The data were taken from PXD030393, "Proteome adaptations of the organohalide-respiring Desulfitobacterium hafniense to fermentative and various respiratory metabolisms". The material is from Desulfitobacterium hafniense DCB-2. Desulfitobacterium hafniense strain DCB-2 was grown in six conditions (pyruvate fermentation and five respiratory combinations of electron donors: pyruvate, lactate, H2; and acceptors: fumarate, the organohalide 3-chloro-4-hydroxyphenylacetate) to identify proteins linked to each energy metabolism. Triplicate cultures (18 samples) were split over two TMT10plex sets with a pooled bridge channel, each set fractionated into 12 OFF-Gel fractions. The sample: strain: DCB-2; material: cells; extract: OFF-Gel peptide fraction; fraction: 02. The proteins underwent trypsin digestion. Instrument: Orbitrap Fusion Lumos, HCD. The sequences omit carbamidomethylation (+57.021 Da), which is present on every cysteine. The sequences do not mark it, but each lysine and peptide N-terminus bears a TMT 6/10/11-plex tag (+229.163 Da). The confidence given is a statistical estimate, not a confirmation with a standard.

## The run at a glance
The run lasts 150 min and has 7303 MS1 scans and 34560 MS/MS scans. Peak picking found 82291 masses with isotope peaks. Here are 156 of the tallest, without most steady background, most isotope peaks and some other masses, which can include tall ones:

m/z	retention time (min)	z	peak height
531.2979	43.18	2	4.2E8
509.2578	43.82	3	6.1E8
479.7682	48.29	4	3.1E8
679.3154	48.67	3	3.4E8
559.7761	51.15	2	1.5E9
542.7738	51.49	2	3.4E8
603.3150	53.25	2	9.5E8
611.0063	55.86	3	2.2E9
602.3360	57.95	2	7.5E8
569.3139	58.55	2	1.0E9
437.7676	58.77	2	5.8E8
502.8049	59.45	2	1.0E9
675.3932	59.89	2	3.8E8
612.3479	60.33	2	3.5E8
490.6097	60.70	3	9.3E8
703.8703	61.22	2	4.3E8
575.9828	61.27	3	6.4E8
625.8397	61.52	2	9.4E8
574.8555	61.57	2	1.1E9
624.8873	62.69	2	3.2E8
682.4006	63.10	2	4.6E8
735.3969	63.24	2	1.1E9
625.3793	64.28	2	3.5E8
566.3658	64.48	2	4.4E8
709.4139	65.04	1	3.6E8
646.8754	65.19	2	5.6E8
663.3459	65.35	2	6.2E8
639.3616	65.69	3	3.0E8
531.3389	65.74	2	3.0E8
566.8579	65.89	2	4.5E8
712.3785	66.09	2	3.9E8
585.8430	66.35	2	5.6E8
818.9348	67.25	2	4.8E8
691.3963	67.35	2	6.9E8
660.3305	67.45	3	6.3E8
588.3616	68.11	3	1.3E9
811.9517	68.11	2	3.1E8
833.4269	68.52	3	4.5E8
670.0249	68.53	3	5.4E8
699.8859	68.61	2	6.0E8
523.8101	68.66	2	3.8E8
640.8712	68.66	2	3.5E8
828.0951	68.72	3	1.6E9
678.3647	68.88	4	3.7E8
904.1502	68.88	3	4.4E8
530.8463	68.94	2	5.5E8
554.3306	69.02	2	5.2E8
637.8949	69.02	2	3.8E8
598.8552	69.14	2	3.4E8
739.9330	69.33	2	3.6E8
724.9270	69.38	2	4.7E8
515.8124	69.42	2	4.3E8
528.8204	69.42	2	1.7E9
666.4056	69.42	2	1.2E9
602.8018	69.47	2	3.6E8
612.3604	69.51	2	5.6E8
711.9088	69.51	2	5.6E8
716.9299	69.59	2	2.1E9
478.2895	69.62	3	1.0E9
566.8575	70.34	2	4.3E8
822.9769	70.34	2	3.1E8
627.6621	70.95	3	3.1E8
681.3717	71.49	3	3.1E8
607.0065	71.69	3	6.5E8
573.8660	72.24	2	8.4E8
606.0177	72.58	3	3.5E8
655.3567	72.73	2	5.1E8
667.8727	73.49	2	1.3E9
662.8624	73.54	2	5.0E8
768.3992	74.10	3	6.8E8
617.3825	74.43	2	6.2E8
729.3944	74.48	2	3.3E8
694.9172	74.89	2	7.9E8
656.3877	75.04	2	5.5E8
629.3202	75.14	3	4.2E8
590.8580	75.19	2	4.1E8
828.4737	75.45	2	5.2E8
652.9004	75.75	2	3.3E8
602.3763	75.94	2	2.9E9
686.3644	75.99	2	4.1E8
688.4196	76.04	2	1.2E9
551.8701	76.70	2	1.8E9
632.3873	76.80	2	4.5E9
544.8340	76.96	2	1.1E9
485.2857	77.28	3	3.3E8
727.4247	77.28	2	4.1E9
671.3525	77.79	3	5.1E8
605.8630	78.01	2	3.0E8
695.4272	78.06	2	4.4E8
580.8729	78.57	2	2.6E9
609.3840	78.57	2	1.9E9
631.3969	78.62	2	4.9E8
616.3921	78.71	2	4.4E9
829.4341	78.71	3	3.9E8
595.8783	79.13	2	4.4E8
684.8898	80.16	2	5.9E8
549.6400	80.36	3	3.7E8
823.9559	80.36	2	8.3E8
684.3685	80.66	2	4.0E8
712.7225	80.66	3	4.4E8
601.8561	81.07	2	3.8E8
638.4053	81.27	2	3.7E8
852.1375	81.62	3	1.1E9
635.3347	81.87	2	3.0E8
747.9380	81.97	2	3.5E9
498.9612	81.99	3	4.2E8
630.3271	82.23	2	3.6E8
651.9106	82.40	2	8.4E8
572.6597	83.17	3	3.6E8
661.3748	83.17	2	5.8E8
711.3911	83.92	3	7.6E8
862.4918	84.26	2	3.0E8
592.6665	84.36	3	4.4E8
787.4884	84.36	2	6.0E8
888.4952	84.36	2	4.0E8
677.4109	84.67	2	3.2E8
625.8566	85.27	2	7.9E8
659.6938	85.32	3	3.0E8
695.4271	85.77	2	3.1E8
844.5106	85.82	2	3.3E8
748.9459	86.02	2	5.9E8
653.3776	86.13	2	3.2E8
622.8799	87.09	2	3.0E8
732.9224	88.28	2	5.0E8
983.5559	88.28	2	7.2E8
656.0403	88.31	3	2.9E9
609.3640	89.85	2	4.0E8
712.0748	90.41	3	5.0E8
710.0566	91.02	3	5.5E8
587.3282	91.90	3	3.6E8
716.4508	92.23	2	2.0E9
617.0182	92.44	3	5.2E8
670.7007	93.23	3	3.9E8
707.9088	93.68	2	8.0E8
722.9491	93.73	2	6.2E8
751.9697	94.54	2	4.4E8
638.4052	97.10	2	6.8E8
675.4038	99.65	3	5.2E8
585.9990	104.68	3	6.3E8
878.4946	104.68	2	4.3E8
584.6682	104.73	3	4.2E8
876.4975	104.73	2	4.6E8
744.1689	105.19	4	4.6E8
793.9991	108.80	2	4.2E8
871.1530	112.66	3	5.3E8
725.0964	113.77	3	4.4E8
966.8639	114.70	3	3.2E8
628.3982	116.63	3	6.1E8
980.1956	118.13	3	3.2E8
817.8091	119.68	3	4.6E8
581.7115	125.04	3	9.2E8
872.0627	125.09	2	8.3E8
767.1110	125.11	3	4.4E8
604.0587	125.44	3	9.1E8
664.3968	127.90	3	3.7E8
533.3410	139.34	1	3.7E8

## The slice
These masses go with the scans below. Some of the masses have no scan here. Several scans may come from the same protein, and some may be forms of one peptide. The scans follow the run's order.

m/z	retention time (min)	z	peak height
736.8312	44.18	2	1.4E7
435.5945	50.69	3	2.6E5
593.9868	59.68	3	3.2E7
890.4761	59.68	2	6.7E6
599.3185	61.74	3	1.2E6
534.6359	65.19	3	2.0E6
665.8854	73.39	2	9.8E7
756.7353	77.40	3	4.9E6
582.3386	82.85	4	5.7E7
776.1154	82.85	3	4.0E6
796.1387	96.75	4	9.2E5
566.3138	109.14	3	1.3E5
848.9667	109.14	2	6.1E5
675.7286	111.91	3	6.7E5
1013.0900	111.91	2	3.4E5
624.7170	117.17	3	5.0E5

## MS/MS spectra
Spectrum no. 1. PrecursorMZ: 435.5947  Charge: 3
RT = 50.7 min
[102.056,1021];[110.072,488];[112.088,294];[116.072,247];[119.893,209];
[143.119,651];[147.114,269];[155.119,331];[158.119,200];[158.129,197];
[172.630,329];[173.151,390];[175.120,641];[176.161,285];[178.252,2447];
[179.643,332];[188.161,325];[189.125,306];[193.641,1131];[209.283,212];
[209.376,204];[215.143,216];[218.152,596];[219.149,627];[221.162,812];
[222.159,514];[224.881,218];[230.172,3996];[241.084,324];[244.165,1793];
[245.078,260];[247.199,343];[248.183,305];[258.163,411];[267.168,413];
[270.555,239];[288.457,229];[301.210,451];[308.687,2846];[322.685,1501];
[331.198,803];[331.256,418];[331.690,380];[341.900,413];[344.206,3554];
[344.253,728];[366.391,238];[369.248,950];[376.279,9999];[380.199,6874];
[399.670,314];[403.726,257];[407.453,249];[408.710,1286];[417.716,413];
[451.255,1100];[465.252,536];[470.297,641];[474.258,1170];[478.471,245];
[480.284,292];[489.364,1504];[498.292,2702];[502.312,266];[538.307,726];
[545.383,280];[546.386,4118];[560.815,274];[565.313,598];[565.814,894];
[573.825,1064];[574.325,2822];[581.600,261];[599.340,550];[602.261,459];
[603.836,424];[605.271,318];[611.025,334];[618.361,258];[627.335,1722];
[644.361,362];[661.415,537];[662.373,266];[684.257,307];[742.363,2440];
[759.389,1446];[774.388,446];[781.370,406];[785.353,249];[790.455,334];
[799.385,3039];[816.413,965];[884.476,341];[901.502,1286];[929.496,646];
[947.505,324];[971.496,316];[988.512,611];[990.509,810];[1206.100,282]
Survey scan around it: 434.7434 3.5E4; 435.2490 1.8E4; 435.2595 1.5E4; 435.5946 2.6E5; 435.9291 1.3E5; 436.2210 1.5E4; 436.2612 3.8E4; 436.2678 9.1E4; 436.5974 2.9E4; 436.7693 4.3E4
Assignments:
y1 376.279
y2 489.364
y3 546.386
y4 661.415
y5 790.455
b1(2+) 193.641
b2(2+) 258.163
b3 644.361
b3(2+) 322.685
b4 759.389
b4(2+) 380.199
b5 816.413
b5(2+) 408.710
b6 929.496
b6(2+) 465.252
b2-NH3 498.292
b3-NH3 627.335
b4-NH3 742.363
b5-NH3 799.385
a6 901.502
int(ED) 245.078
Imm-E 102.056
Imm-R-NH3 112.088
tag ion 230.172
Peptide call: REEDGIK - 99%
Source protein: Polyphosphate kinase (ppk, B8FS05)

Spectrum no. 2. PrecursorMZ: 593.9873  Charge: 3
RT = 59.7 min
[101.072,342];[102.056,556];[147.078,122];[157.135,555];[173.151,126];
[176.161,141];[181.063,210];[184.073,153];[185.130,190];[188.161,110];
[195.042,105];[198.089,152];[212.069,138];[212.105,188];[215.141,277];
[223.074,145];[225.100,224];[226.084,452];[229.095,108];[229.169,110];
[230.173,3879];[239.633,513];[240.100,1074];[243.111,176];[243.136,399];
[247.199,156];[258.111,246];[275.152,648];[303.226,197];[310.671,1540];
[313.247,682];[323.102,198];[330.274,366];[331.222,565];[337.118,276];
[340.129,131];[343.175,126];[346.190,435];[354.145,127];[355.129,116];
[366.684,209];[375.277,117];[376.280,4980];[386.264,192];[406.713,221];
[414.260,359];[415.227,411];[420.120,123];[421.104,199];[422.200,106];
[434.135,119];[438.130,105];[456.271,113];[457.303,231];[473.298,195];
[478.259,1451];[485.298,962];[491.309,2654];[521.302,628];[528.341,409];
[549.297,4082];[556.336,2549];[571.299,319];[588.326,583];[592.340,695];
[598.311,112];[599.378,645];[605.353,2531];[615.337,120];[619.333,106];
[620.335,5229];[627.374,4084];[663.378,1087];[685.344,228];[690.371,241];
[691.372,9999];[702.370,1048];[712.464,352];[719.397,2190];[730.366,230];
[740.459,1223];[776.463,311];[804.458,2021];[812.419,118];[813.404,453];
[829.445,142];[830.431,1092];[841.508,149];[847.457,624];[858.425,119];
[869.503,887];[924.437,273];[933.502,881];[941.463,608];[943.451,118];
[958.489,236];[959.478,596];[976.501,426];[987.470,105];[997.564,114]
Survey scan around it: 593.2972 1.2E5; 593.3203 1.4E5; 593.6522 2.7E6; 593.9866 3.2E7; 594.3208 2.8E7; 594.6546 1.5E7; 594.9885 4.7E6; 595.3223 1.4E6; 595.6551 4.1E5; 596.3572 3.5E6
Assignments:
y1 376.280
y2 491.309
y3 605.353
y4 719.397
y5 847.457
y6 976.501
b1 331.222
b2 478.259
b3 549.297
b4 620.335
b5 691.372
b6 804.458
b7 933.502
y2-H2O 473.298
y3-NH3 588.326
y4-NH3 702.370
y5-H2O 829.445
y5-NH3 830.431
y5-H2O(2+) 415.227
y6-H2O 958.489
y6-NH3 959.478
b2-CH4SO 414.260
b3-CH4SO 485.298
b4-CH4SO 556.336
b5-CH4SO 627.374
b6-CH4SO 740.459
b7-CH4SO 869.503
b8-CH4SO 997.564
a1 303.226
a3 521.302
a4 592.340
a5 663.378
a6 776.463
int(AI-CO) 157.135
int(AI) 185.130
int(IE-CO) 215.141
int(NN) 229.095
int(EQ-H2O) 240.100
int(QN) 243.111
int(IE) 243.136
int(EQ) 258.111
Imm-Q 101.072
Imm-E 102.056
tag ion 230.173
Peptide call: TM(ox)AAAIEQNNDK - 99%
Source protein: Proline--tRNA ligase (proS, B8FR28)

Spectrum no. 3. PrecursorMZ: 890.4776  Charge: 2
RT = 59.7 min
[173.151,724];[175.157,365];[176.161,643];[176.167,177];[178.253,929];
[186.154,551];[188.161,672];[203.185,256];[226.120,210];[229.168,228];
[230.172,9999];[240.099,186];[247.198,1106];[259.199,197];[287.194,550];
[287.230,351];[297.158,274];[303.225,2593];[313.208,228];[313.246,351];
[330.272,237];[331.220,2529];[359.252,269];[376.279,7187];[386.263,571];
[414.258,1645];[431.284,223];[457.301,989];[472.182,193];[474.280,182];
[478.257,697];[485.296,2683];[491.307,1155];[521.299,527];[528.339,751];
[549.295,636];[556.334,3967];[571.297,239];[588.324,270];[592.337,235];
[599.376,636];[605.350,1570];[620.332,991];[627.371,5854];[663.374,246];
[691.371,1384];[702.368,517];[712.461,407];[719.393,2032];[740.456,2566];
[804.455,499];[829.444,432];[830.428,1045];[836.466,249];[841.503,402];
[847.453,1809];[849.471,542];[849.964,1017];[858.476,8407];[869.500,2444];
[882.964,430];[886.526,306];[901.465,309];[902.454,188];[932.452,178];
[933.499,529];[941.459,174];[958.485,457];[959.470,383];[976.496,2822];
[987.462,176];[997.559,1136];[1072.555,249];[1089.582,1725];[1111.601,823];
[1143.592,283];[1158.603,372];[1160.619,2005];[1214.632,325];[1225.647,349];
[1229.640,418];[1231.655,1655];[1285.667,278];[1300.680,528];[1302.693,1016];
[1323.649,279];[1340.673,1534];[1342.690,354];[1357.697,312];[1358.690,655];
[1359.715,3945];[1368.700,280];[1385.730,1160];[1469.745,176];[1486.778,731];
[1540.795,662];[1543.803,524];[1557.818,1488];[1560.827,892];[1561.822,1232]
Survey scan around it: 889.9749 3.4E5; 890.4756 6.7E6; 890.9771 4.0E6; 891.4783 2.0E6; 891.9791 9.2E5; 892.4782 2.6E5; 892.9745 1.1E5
Same neutral mass as scan 2, in a different charge state and at about the same time. Shared peaks include that scan's b6, b7, y1, y2, y3, y4, y5 and y6.
Assignments:
y1 376.279
y2 491.307
y3 605.350
y4 719.393
y5 847.453
y6 976.496
y7 1089.582
y8 1160.619
y9 1231.655
y10 1302.693
b1 331.220
b2 478.257
b3 549.295
b4 620.332
b5 691.371
b6 804.455
b7 933.499
y1-NH3 359.252
y2-NH3 474.280
y3-NH3 588.324
y4-NH3 702.368
y5-H2O 829.444
y5-NH3 830.428
y6-H2O 958.485
y6-NH3 959.470
y7-NH3 1072.555
y8-NH3 1143.592
y9-NH3 1214.632
y10-NH3 1285.667
y11-CH4SO 1385.730
b2-CH4SO 414.258
b3-CH4SO 485.296
b4-CH4SO 556.334
b5-CH4SO 627.371
b6-CH4SO 740.456
b7-CH4SO 869.500
b8-CH4SO 997.559
b9-CH4SO 1111.601
b10-CH4SO 1225.647
b11-CH4SO 1340.673
a1 303.225
a3 521.299
a4 592.337
a5 663.374
precursor-CH4SO(2+) 858.476
int(QNND) 472.182
tag ion 230.172
Peptide call: TM(ox)AAAIEQNNDK - 99%
Source protein: Proline--tRNA ligase (proS, B8FR28)

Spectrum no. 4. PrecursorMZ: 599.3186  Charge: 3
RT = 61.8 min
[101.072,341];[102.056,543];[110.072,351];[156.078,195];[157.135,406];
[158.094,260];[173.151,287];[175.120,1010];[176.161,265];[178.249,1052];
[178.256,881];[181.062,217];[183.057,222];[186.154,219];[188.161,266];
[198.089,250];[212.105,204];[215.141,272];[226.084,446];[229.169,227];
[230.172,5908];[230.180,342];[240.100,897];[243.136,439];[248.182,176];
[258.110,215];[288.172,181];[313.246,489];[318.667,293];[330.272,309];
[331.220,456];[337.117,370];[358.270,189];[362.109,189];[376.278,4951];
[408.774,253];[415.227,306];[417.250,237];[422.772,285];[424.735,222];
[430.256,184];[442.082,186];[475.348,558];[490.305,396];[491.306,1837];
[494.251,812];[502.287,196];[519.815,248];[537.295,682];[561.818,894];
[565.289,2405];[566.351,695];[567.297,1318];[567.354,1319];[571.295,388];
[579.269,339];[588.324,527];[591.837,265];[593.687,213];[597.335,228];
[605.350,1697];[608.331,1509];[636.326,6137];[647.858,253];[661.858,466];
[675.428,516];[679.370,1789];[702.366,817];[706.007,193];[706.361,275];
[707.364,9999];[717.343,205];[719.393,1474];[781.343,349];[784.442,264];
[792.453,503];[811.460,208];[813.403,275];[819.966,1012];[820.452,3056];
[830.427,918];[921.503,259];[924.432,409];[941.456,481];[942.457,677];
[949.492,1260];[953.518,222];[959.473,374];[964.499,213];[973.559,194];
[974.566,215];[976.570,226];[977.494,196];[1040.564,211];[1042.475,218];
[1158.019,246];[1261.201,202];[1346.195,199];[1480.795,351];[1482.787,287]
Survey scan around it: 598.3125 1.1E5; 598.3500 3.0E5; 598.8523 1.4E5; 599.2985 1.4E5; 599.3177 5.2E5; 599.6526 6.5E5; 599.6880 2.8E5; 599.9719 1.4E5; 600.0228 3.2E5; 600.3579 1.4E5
Against scan 3, this peptide measures about 15.99 Da heavier. The peaks in common include scan 3's b1, y1, y2, y3 and y4. Shifted by that mass: scan 3's b2 to 494.251, b3 to 565.289, b4 to 636.326, b5 to 707.364, b6 to 820.452.
Assignments:
y1 376.278
y2 491.306
y3 605.350
y4 719.393
b1 331.220
b2 494.251
b3 565.289
b4 636.326
b5 707.364
b6 820.452
b7 949.492
y1-H2O 358.270
y3-NH3 588.324
y4-NH3 702.366
y5-NH3 830.427
y5-H2O(2+) 415.227
y6-NH3 959.473
a3 537.295
a4 608.331
a5 679.370
a6 792.453
a7 921.503
int(IE-CO) 215.141
int(EQ-H2O) 240.100
int(IE) 243.136
int(EQ) 258.110
Imm-Q 101.072
Imm-E 102.056
tag ion 230.172
Peptide call: TM(diox)AAAIEQNNDK - 90%
Source protein: Proline--tRNA ligase (proS, B8FR28)

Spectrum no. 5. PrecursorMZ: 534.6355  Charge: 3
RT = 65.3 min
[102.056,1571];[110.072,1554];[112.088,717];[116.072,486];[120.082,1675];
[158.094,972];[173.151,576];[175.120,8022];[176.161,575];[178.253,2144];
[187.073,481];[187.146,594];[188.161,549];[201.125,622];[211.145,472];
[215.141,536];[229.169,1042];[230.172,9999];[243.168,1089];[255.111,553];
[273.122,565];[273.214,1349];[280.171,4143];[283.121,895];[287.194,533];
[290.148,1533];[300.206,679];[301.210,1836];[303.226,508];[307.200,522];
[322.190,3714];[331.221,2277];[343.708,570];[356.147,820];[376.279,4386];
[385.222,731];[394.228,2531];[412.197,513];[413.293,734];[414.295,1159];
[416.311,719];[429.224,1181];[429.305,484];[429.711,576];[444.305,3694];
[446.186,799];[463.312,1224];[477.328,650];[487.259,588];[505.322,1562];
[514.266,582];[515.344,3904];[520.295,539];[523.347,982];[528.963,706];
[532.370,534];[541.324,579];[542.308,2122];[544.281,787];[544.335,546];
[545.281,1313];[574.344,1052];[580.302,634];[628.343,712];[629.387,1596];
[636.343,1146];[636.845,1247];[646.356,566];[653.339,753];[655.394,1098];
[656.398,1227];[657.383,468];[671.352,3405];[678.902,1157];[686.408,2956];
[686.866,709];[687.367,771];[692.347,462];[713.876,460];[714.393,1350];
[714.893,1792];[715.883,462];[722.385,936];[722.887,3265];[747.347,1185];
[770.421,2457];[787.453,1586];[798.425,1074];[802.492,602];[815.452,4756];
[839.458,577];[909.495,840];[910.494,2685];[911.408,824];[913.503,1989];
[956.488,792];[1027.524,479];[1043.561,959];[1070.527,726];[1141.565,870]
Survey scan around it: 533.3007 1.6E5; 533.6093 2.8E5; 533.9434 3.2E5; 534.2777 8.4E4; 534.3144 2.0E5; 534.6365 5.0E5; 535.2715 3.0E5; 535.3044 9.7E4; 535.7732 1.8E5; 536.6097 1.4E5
Assignments:
y1 175.120
y2 290.148
y4(2+) 280.171
y6 787.453
y6(2+) 394.228
y8(2+) 487.259
y9(2+) 544.281
y11(2+) 636.343
b1 331.221
b2 444.305
b3 515.344
b4 629.387
b5 686.408
b6 815.452
b8 1043.561
b11(2+) 714.393
y1-NH3 158.094
y2-NH3 273.122
y3-NH3 429.224
y4-H2O 541.324
y4-NH3 542.308
y5-NH3 671.352
y6-NH3 770.421
y6-H2O(2+) 385.222
y8-NH3 956.488
y9-NH3 1070.527
y10-NH3 1141.565
b6-NH3 798.425
a1 303.226
a2 416.311
precursor-NH3(3+) 528.963
int(GE) 187.073
int(ELRD) 514.266
Imm-E 102.056
Imm-R-NH3 112.088
tag ion 230.172
y11(2+) isotope 636.845
b11(2+) isotope 714.893
Peptide call: TLANGEVELRDR - 99%
Source protein: Proline--tRNA ligase (proS, B8FR28)

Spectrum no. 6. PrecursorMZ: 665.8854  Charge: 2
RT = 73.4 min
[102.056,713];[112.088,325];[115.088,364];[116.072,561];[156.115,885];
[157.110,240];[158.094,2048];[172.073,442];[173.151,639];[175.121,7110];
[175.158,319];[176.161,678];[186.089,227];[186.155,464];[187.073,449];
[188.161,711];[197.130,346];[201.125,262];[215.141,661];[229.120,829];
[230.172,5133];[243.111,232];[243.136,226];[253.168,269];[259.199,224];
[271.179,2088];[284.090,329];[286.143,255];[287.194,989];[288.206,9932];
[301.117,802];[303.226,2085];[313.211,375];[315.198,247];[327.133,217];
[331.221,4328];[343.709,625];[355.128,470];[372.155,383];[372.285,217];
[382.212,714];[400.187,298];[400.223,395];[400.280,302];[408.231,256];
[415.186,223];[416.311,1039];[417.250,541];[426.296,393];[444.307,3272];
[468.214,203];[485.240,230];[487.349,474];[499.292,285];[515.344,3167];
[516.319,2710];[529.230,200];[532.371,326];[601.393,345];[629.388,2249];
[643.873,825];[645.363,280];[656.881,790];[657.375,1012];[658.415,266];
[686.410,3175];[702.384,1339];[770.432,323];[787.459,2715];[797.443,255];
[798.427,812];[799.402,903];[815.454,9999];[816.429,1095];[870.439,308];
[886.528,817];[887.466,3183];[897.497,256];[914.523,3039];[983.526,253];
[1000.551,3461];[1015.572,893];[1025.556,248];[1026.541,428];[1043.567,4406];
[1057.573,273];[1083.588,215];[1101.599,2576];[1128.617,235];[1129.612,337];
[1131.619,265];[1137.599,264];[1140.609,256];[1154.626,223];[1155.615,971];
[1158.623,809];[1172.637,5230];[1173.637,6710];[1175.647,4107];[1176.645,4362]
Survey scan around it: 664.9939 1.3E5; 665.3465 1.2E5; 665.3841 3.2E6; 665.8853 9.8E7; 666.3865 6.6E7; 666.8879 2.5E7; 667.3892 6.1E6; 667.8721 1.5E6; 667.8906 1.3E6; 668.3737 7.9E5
Against scan 5, this peptide measures about 271.13 Da lighter. Recurring here: that scan's b1, b2, b3, b4, b5, b6, b8 and y1. Shifted by that mass: that scan's y6 to 516.319 (y4 here).
Assignments:
y1 175.121
y2 288.206
y3 417.250
y4 516.319
y5 645.363
y6 702.384
y7 816.429
y8 887.466
y9 1000.551
b1 331.221
b2 444.307
b3 515.344
b4 629.388
b5 686.410
b6 815.454
b7 914.523
b8 1043.567
y1-H2O 157.110
y1-NH3 158.094
y2-NH3 271.179
y3-NH3 400.223
y4-NH3 499.292
y7-NH3 799.402
y8-NH3 870.439
y9-NH3 983.526
b2-H2O 426.296
b6-H2O 797.443
b6-NH3 798.427
b7-NH3 897.497
b8-H2O 1025.556
b8-NH3 1026.541
a1 303.226
a2 416.311
a3 487.349
a4 601.393
a5 658.415
a6 787.459
a7 886.528
a8 1015.572
precursor-H2O(2+) 656.881
precursor-NH3(2+) 657.375
int(NG) 172.073
int(AN) 186.089
int(GE) 187.073
int(EV-CO) 201.125
int(EL-CO) 215.141
int(EV) 229.120
int(ANG) 243.111
int(EL) 243.136
int(GEV) 286.143
int(NGE) 301.117
int(ANGE) 372.155
int(NGEV) 400.187
int(GEVE) 415.186
Imm-E 102.056
Imm-R-NH3 112.088
tag ion 230.172
Peptide call: TLANGEVELR - 99%
Source protein: Proline--tRNA ligase (proS, B8FR28)

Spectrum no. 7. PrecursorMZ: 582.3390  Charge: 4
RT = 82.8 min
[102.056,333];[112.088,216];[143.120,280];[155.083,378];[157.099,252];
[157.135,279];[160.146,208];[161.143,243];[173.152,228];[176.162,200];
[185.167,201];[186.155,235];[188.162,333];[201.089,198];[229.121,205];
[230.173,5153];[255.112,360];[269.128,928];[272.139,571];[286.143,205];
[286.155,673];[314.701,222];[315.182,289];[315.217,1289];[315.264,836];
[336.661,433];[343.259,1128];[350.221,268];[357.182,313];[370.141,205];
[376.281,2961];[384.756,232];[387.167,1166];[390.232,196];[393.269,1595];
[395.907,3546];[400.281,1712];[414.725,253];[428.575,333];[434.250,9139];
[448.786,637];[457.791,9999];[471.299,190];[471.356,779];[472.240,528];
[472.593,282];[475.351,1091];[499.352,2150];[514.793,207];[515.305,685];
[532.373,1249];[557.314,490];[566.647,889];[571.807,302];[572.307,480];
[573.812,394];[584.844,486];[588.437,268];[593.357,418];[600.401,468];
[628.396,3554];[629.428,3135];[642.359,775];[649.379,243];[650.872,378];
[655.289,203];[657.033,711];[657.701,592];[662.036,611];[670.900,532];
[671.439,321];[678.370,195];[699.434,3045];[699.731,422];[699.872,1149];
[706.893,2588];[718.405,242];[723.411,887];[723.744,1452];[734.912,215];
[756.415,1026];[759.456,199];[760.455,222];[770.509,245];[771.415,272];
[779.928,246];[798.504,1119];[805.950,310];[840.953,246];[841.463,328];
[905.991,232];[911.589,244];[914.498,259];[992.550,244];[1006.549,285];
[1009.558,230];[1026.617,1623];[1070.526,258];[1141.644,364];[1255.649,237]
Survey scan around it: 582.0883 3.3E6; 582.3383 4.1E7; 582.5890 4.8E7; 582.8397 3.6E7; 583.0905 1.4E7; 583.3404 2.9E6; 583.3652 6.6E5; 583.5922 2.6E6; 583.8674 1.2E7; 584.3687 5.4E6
Assignments:
y1 376.281
y2 475.351
y3 532.373
y4 629.428
y4(2+) 315.217
y5(2+) 393.269
y6(2+) 457.791
y7(2+) 515.305
y8(2+) 593.357
y8(3+) 395.907
y9(2+) 650.872
y9(3+) 434.250
y10(3+) 472.593
y14(2+) 914.498
y16(2+) 992.550
y16(3+) 662.036
b1 343.259
b2 400.281
b3 499.352
b4 628.396
b5 699.434
b6 798.504
b7 911.589
b8 1026.617
b9 1141.644
b10(2+) 649.379
b11(2+) 706.893
b12(2+) 771.415
b13(3+) 566.647
y5-NH3(2+) 384.756
y6-H2O(2+) 448.786
y8-NH3(2+) 584.844
y9-NH3(2+) 642.359
y10-NH3(2+) 699.872
y11-NH3(2+) 756.415
y12-NH3(2+) 805.950
y13-NH3(2+) 841.463
y14-NH3(2+) 905.991
b13-NH3(2+) 840.953
a1 315.264
a3 471.356
a4 600.401
a5 671.439
a6 770.509
int(PG) 155.083
int(GV) 157.099
int(EA) 201.089
int(VE) 229.121
int(DR) 272.139
int(GVE) 286.143
int(ER) 286.155
int(GVEA) 357.182
int(DDR) 387.167
Imm-E 102.056
Imm-R-NH3 112.088
tag ion 230.173
Peptide call: LGVEAVLDDRDERPGVK - 99%
Source protein: Proline--tRNA ligase (proS, B8FR28)

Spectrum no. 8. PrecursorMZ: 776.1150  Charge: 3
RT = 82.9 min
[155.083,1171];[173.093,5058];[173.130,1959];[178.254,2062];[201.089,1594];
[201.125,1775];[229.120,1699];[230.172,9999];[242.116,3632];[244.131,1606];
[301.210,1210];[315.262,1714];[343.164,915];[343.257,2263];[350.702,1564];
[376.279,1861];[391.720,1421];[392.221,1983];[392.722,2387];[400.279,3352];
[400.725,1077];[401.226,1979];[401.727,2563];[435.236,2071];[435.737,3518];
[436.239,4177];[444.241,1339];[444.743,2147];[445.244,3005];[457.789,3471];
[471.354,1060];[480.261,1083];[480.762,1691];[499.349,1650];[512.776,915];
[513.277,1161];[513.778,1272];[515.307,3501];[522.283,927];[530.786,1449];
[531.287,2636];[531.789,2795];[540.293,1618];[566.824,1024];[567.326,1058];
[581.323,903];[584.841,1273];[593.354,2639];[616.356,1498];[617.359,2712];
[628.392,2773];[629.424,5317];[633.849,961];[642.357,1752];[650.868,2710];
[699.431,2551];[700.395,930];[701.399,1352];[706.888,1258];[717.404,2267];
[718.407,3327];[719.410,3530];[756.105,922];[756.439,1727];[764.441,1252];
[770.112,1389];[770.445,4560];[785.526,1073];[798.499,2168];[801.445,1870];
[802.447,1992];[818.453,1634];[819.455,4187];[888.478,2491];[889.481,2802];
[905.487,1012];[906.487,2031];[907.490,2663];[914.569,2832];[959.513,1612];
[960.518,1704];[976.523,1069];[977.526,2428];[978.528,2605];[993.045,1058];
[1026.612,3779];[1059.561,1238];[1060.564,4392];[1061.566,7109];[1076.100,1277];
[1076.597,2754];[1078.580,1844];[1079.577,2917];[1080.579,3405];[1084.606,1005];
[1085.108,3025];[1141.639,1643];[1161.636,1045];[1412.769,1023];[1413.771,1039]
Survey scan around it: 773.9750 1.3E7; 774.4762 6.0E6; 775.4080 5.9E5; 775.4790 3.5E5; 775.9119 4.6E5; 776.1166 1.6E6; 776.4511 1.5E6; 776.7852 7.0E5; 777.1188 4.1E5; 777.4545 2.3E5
The same neutral mass as scan 7, at another charge and at about the same time. The peaks in common include that scan's b9, b11(2+), y1, y4, y6(2+), y7(2+), y8(2+) and y9(2+).
Assignments:
y1 376.279
y4 629.424
y5 785.526
y6 914.569
y6(2+) 457.789
y7(2+) 515.307
y8(2+) 593.354
y9(2+) 650.868
b1 343.257
b2 400.279
b3 499.349
b4 628.392
b5 699.431
b6 798.499
b8 1026.612
b9 1141.639
b11 1412.769
b11(2+) 706.888
y8-NH3(2+) 584.841
y9-NH3(2+) 642.357
y14-H2O(2+) 905.487
b14-NH3(2+) 889.481
a1 315.262
a3 471.354
precursor-H2O(3+) 770.112
precursor-NH3(3+) 770.445
tag ion 230.172
b11 isotope 1413.771
Peptide call: LGVEAVLDDRDERPGVK - 99%
Source protein: Proline--tRNA ligase (proS, B8FR28)

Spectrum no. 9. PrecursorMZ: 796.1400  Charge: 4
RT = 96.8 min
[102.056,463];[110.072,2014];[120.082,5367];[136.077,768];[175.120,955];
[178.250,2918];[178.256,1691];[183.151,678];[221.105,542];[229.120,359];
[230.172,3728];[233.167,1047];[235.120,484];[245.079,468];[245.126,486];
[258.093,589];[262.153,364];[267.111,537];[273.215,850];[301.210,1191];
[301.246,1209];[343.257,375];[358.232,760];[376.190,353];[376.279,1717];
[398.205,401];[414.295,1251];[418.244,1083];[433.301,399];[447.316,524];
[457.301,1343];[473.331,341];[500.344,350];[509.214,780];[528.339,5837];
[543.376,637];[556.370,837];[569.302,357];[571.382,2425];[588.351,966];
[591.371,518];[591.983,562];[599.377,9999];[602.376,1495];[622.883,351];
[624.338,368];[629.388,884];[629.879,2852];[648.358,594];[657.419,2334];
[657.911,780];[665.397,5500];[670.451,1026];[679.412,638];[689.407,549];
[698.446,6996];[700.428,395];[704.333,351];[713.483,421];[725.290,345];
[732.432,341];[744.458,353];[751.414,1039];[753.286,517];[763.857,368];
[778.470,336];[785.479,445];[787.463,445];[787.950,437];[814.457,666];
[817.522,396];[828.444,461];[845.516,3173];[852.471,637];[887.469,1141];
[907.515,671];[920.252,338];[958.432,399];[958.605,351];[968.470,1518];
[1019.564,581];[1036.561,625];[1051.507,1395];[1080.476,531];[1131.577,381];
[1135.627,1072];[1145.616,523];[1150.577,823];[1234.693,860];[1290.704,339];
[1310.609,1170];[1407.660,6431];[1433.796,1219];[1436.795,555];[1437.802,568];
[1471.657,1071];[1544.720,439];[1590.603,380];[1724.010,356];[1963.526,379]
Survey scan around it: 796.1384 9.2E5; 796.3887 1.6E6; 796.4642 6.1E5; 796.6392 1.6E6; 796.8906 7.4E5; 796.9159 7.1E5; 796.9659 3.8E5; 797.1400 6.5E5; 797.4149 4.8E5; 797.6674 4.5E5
Assignments:
y1 175.120
y2 262.153
y4 418.244
y6 588.351
y7 751.414
y9 968.470
y13 1471.657
b1 301.210
b2 414.295
b3 528.339
b4 599.377
b5 698.446
b6 845.516
b7 958.605
y2-NH3 245.126
y10-CH4SO 1051.507
y11-CH4SO 1150.577
y12-CH4SO 1310.609
y13-CH4SO 1407.660
y14-CH4SO 1544.720
a1 273.215
a3 500.344
a4 571.382
a5 670.451
a6 817.522
int(FLD) 376.190
Imm-E 102.056
Imm-H 110.072
Imm-F 120.082
Imm-Y 136.077
tag ion 230.172
Peptide call: ALNAVFLDENGAEHPCVM(ox)GCYGIGVSR - 99%
Source protein: Proline--tRNA ligase (proS, B8FR28)

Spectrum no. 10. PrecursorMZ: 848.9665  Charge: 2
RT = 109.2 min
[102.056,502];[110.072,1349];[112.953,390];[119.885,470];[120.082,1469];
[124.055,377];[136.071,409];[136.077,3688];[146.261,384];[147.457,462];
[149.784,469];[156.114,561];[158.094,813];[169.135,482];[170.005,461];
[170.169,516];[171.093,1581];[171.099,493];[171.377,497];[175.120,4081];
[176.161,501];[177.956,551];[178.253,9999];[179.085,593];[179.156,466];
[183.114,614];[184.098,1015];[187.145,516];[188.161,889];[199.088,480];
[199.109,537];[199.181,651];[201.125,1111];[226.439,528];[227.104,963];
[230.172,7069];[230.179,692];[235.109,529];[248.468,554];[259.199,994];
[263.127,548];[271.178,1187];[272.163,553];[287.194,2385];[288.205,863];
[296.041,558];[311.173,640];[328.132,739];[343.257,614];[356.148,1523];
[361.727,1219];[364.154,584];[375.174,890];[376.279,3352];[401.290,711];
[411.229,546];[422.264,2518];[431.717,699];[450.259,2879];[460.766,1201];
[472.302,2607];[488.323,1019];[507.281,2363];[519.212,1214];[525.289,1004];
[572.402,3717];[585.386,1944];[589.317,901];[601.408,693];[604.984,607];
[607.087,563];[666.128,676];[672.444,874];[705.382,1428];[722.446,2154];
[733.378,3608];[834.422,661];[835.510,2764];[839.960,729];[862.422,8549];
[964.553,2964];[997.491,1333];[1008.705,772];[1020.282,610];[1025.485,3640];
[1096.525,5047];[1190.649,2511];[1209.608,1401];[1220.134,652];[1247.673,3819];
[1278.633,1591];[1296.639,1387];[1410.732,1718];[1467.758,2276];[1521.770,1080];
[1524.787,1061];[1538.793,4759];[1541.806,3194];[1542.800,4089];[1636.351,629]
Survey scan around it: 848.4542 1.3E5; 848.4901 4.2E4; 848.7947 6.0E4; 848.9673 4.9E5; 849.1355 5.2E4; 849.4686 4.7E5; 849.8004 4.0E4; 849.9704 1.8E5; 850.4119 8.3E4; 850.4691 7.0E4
Assignments:
y1 175.120
y2 288.205
y3 401.290
y4 488.323
y5 601.408
y6 672.444
y7 835.510
y8 964.553
y10 1190.649
y11 1247.673
y12 1410.732
b1 287.194
b2 450.259
b3 507.281
b5 733.378
b6 862.422
b7 1025.485
b8 1096.525
b9 1209.608
b10 1296.639
y1-NH3 158.094
y2-NH3 271.178
b10-H2O 1278.633
a1 259.199
a2 422.264
a5 705.382
a6 834.422
a7 997.491
precursor-H2O(2+) 839.960
int(LS-H2O) 183.114
int(PE-CO) 199.109
int(LS) 201.125
int(PE) 227.104
int(YA) 235.109
int(ALS) 272.163
int(PEE) 356.148
int(EYA) 364.154
int(PEEY) 519.212
Imm-E 102.056
Imm-Y 136.077
tag ion 230.172
Peptide call: GYGPEEYALSILR - 99%
Source protein: TPM domain-containing protein (Dhaf_0875, B8FX52)

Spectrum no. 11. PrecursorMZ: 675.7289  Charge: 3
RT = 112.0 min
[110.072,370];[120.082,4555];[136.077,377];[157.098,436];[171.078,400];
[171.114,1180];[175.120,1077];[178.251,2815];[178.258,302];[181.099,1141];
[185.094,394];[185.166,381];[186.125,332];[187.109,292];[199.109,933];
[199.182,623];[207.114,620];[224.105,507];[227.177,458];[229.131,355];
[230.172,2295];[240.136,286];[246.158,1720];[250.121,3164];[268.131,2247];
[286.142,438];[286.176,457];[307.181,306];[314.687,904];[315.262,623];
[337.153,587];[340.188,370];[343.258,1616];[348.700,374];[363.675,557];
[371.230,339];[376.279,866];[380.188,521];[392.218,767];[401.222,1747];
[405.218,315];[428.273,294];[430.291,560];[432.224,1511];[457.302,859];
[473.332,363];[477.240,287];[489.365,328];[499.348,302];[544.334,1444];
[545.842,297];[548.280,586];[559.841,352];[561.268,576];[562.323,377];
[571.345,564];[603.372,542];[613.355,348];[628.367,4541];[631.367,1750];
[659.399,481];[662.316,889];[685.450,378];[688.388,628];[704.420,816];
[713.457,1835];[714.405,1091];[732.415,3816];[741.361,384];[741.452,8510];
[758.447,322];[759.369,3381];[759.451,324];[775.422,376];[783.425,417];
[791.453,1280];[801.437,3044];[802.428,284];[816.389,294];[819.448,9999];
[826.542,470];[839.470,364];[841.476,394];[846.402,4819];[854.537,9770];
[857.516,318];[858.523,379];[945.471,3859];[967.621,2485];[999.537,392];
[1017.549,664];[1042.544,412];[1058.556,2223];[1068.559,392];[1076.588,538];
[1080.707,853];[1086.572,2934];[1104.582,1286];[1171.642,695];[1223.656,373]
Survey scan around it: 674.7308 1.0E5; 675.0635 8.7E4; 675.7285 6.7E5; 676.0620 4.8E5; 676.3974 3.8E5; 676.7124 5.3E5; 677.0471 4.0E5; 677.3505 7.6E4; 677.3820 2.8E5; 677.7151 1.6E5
Assignments:
y1 175.120
y2 246.158
y4 432.224
y5 561.268
y6 662.316
y7 759.369
y7(2+) 380.188
y8 846.402
y9 945.471
y10 1058.556
y11 1171.642
b1 343.258
b2 457.302
b3 571.345
b4 628.367
b5 741.452
b6 854.537
b7 967.621
b8 1080.707
y2-NH3 229.131
y7-H2O 741.361
a1 315.262
a5 713.457
a6 826.542
int(SP-CO) 157.098
int(GL) 171.114
int(PT-H2O) 181.099
int(SP) 185.094
int(VS) 187.109
int(PT) 199.109
int(LL-CO) 199.182
int(LL) 227.177
int(SPT-H2O) 268.131
int(SPT) 286.142
tag ion 230.172
Peptide call: LNNGLLILVSPTEGEAR - 99%
Source protein: TPM domain-containing protein (Dhaf_0875, B8FX52)

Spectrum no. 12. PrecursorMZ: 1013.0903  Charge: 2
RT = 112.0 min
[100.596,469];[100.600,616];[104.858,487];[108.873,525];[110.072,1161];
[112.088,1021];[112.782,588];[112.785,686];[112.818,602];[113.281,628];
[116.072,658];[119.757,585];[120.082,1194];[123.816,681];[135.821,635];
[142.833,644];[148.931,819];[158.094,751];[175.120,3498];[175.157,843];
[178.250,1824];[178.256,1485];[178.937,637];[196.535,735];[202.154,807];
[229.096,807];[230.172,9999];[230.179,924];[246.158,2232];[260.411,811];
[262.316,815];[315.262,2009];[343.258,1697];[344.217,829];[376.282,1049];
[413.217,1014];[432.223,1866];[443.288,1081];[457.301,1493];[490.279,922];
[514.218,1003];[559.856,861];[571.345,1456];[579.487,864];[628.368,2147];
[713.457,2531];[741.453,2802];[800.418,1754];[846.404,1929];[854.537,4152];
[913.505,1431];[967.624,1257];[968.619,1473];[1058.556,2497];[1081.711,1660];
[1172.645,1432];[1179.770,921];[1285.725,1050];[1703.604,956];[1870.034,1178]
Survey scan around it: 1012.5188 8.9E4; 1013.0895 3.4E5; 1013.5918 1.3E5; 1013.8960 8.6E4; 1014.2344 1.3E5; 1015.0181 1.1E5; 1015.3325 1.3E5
Same neutral mass as scan 11, at another charge and at about the same time. The peaks in common include scan 11's b5, b6, b7, y1, y2, y4, y8 and y10.
Assignments:
y1 175.120
y2 246.158
y4 432.223
y8 846.404
y10 1058.556
b1 343.258
b2 457.301
b3 571.345
b4 628.368
b5 741.453
b6 854.537
b7 967.624
b9 1179.770
y1-NH3 158.094
a1 315.262
a5 713.457
int(PTEGE) 514.218
Imm-R-NH3 112.088
tag ion 230.172
b7 isotope 968.619
Peptide call: LNNGLLILVSPTEGEAR - 99%
Source protein: TPM domain-containing protein (Dhaf_0875, B8FX52)

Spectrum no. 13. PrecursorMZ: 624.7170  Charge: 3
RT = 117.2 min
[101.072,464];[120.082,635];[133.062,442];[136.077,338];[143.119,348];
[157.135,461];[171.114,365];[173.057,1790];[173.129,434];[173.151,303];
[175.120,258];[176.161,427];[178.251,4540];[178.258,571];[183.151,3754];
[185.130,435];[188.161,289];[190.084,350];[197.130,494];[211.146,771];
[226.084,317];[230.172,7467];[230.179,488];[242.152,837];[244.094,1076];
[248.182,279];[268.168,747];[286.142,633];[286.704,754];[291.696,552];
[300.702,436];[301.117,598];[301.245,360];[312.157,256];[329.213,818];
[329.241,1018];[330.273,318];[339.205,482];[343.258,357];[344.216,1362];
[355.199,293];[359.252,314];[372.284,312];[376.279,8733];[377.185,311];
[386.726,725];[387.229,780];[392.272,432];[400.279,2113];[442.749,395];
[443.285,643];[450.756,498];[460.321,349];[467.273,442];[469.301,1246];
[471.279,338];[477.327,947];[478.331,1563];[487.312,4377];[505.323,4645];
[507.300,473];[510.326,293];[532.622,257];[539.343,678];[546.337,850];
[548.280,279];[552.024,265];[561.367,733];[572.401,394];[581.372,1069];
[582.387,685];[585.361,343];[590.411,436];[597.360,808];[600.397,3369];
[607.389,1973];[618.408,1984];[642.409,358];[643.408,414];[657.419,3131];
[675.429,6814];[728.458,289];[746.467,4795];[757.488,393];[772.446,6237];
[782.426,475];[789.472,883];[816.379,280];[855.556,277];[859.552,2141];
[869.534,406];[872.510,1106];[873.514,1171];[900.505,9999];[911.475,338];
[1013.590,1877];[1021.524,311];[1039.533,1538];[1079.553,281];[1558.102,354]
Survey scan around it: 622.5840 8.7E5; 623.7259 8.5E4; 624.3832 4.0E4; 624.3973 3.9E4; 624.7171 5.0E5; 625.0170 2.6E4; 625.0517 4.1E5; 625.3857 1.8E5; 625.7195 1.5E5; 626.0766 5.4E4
Assignments:
y1 376.279
y2 505.323
y3 618.408
y4 675.429
y5 746.467
y6 859.552
b1 329.241
b2 400.279
b3 487.312
b4 600.397
b5 657.419
b6 772.446
b7 900.505
b8 1013.590
y1-NH3 359.252
y3-H2O(2+) 300.702
y4-H2O(2+) 329.213
y5-H2O 728.458
b3-H2O 469.301
b4-H2O 582.387
a1 301.245
a2 372.284
a4 572.401
a7 872.510
int(LG-CO) 143.119
int(LA-CO) 157.135
int(LG) 171.114
int(GD) 173.057
int(LA) 185.130
int(QI) 242.152
int(DQ) 244.094
int(LGD) 286.142
int(GDQ) 301.117
Imm-Q 101.072
tag ion 230.172
a7 isotope 873.514
Peptide call: VASLGDQILAGLEK - 99%
Source protein: Polyphosphate kinase (ppk, B8FS05)

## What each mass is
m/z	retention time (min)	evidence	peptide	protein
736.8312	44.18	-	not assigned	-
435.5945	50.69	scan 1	REEDGIK	ppk
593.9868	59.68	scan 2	TM(ox)AAAIEQNNDK	proS
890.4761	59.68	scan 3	TM(ox)AAAIEQNNDK	proS
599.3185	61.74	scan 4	TM(diox)AAAIEQNNDK	proS
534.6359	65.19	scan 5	TLANGEVELRDR	proS
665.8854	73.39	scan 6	TLANGEVELR	proS
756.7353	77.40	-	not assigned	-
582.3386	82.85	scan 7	LGVEAVLDDRDERPGVK	proS
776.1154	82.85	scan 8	LGVEAVLDDRDERPGVK	proS
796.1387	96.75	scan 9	ALNAVFLDENGAEHPCVM(ox)GCYGIGVSR	proS
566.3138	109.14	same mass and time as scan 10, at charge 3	GYGPEEYALSILR	TPM domain-containing protein (B8FX52)
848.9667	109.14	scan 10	GYGPEEYALSILR	TPM domain-containing protein (B8FX52)
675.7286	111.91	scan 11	LNNGLLILVSPTEGEAR	TPM domain-containing protein (B8FX52)
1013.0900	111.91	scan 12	LNNGLLILVSPTEGEAR	TPM domain-containing protein (B8FX52)
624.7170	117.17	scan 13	VASLGDQILAGLEK	ppk

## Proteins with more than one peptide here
- Scans 1 and 13: 2 peptides of Polyphosphate kinase (ppk, B8FS05). These scans cover residues 59-72 and 443-449 of its 715 residues.
- Scans 2, 3, 4, 5, 6, 7, 8 and 9: 5 peptides of Proline--tRNA ligase (proS, B8FR28). These scans cover residues 423-461, 501-517 and 536-547 of its 575 residues.
- Scans 10, 11 and 12: 2 peptides of TPM domain-containing protein (Dhaf_0875, B8FX52). These scans cover residues 83-95 and 104-120 of its 264 residues.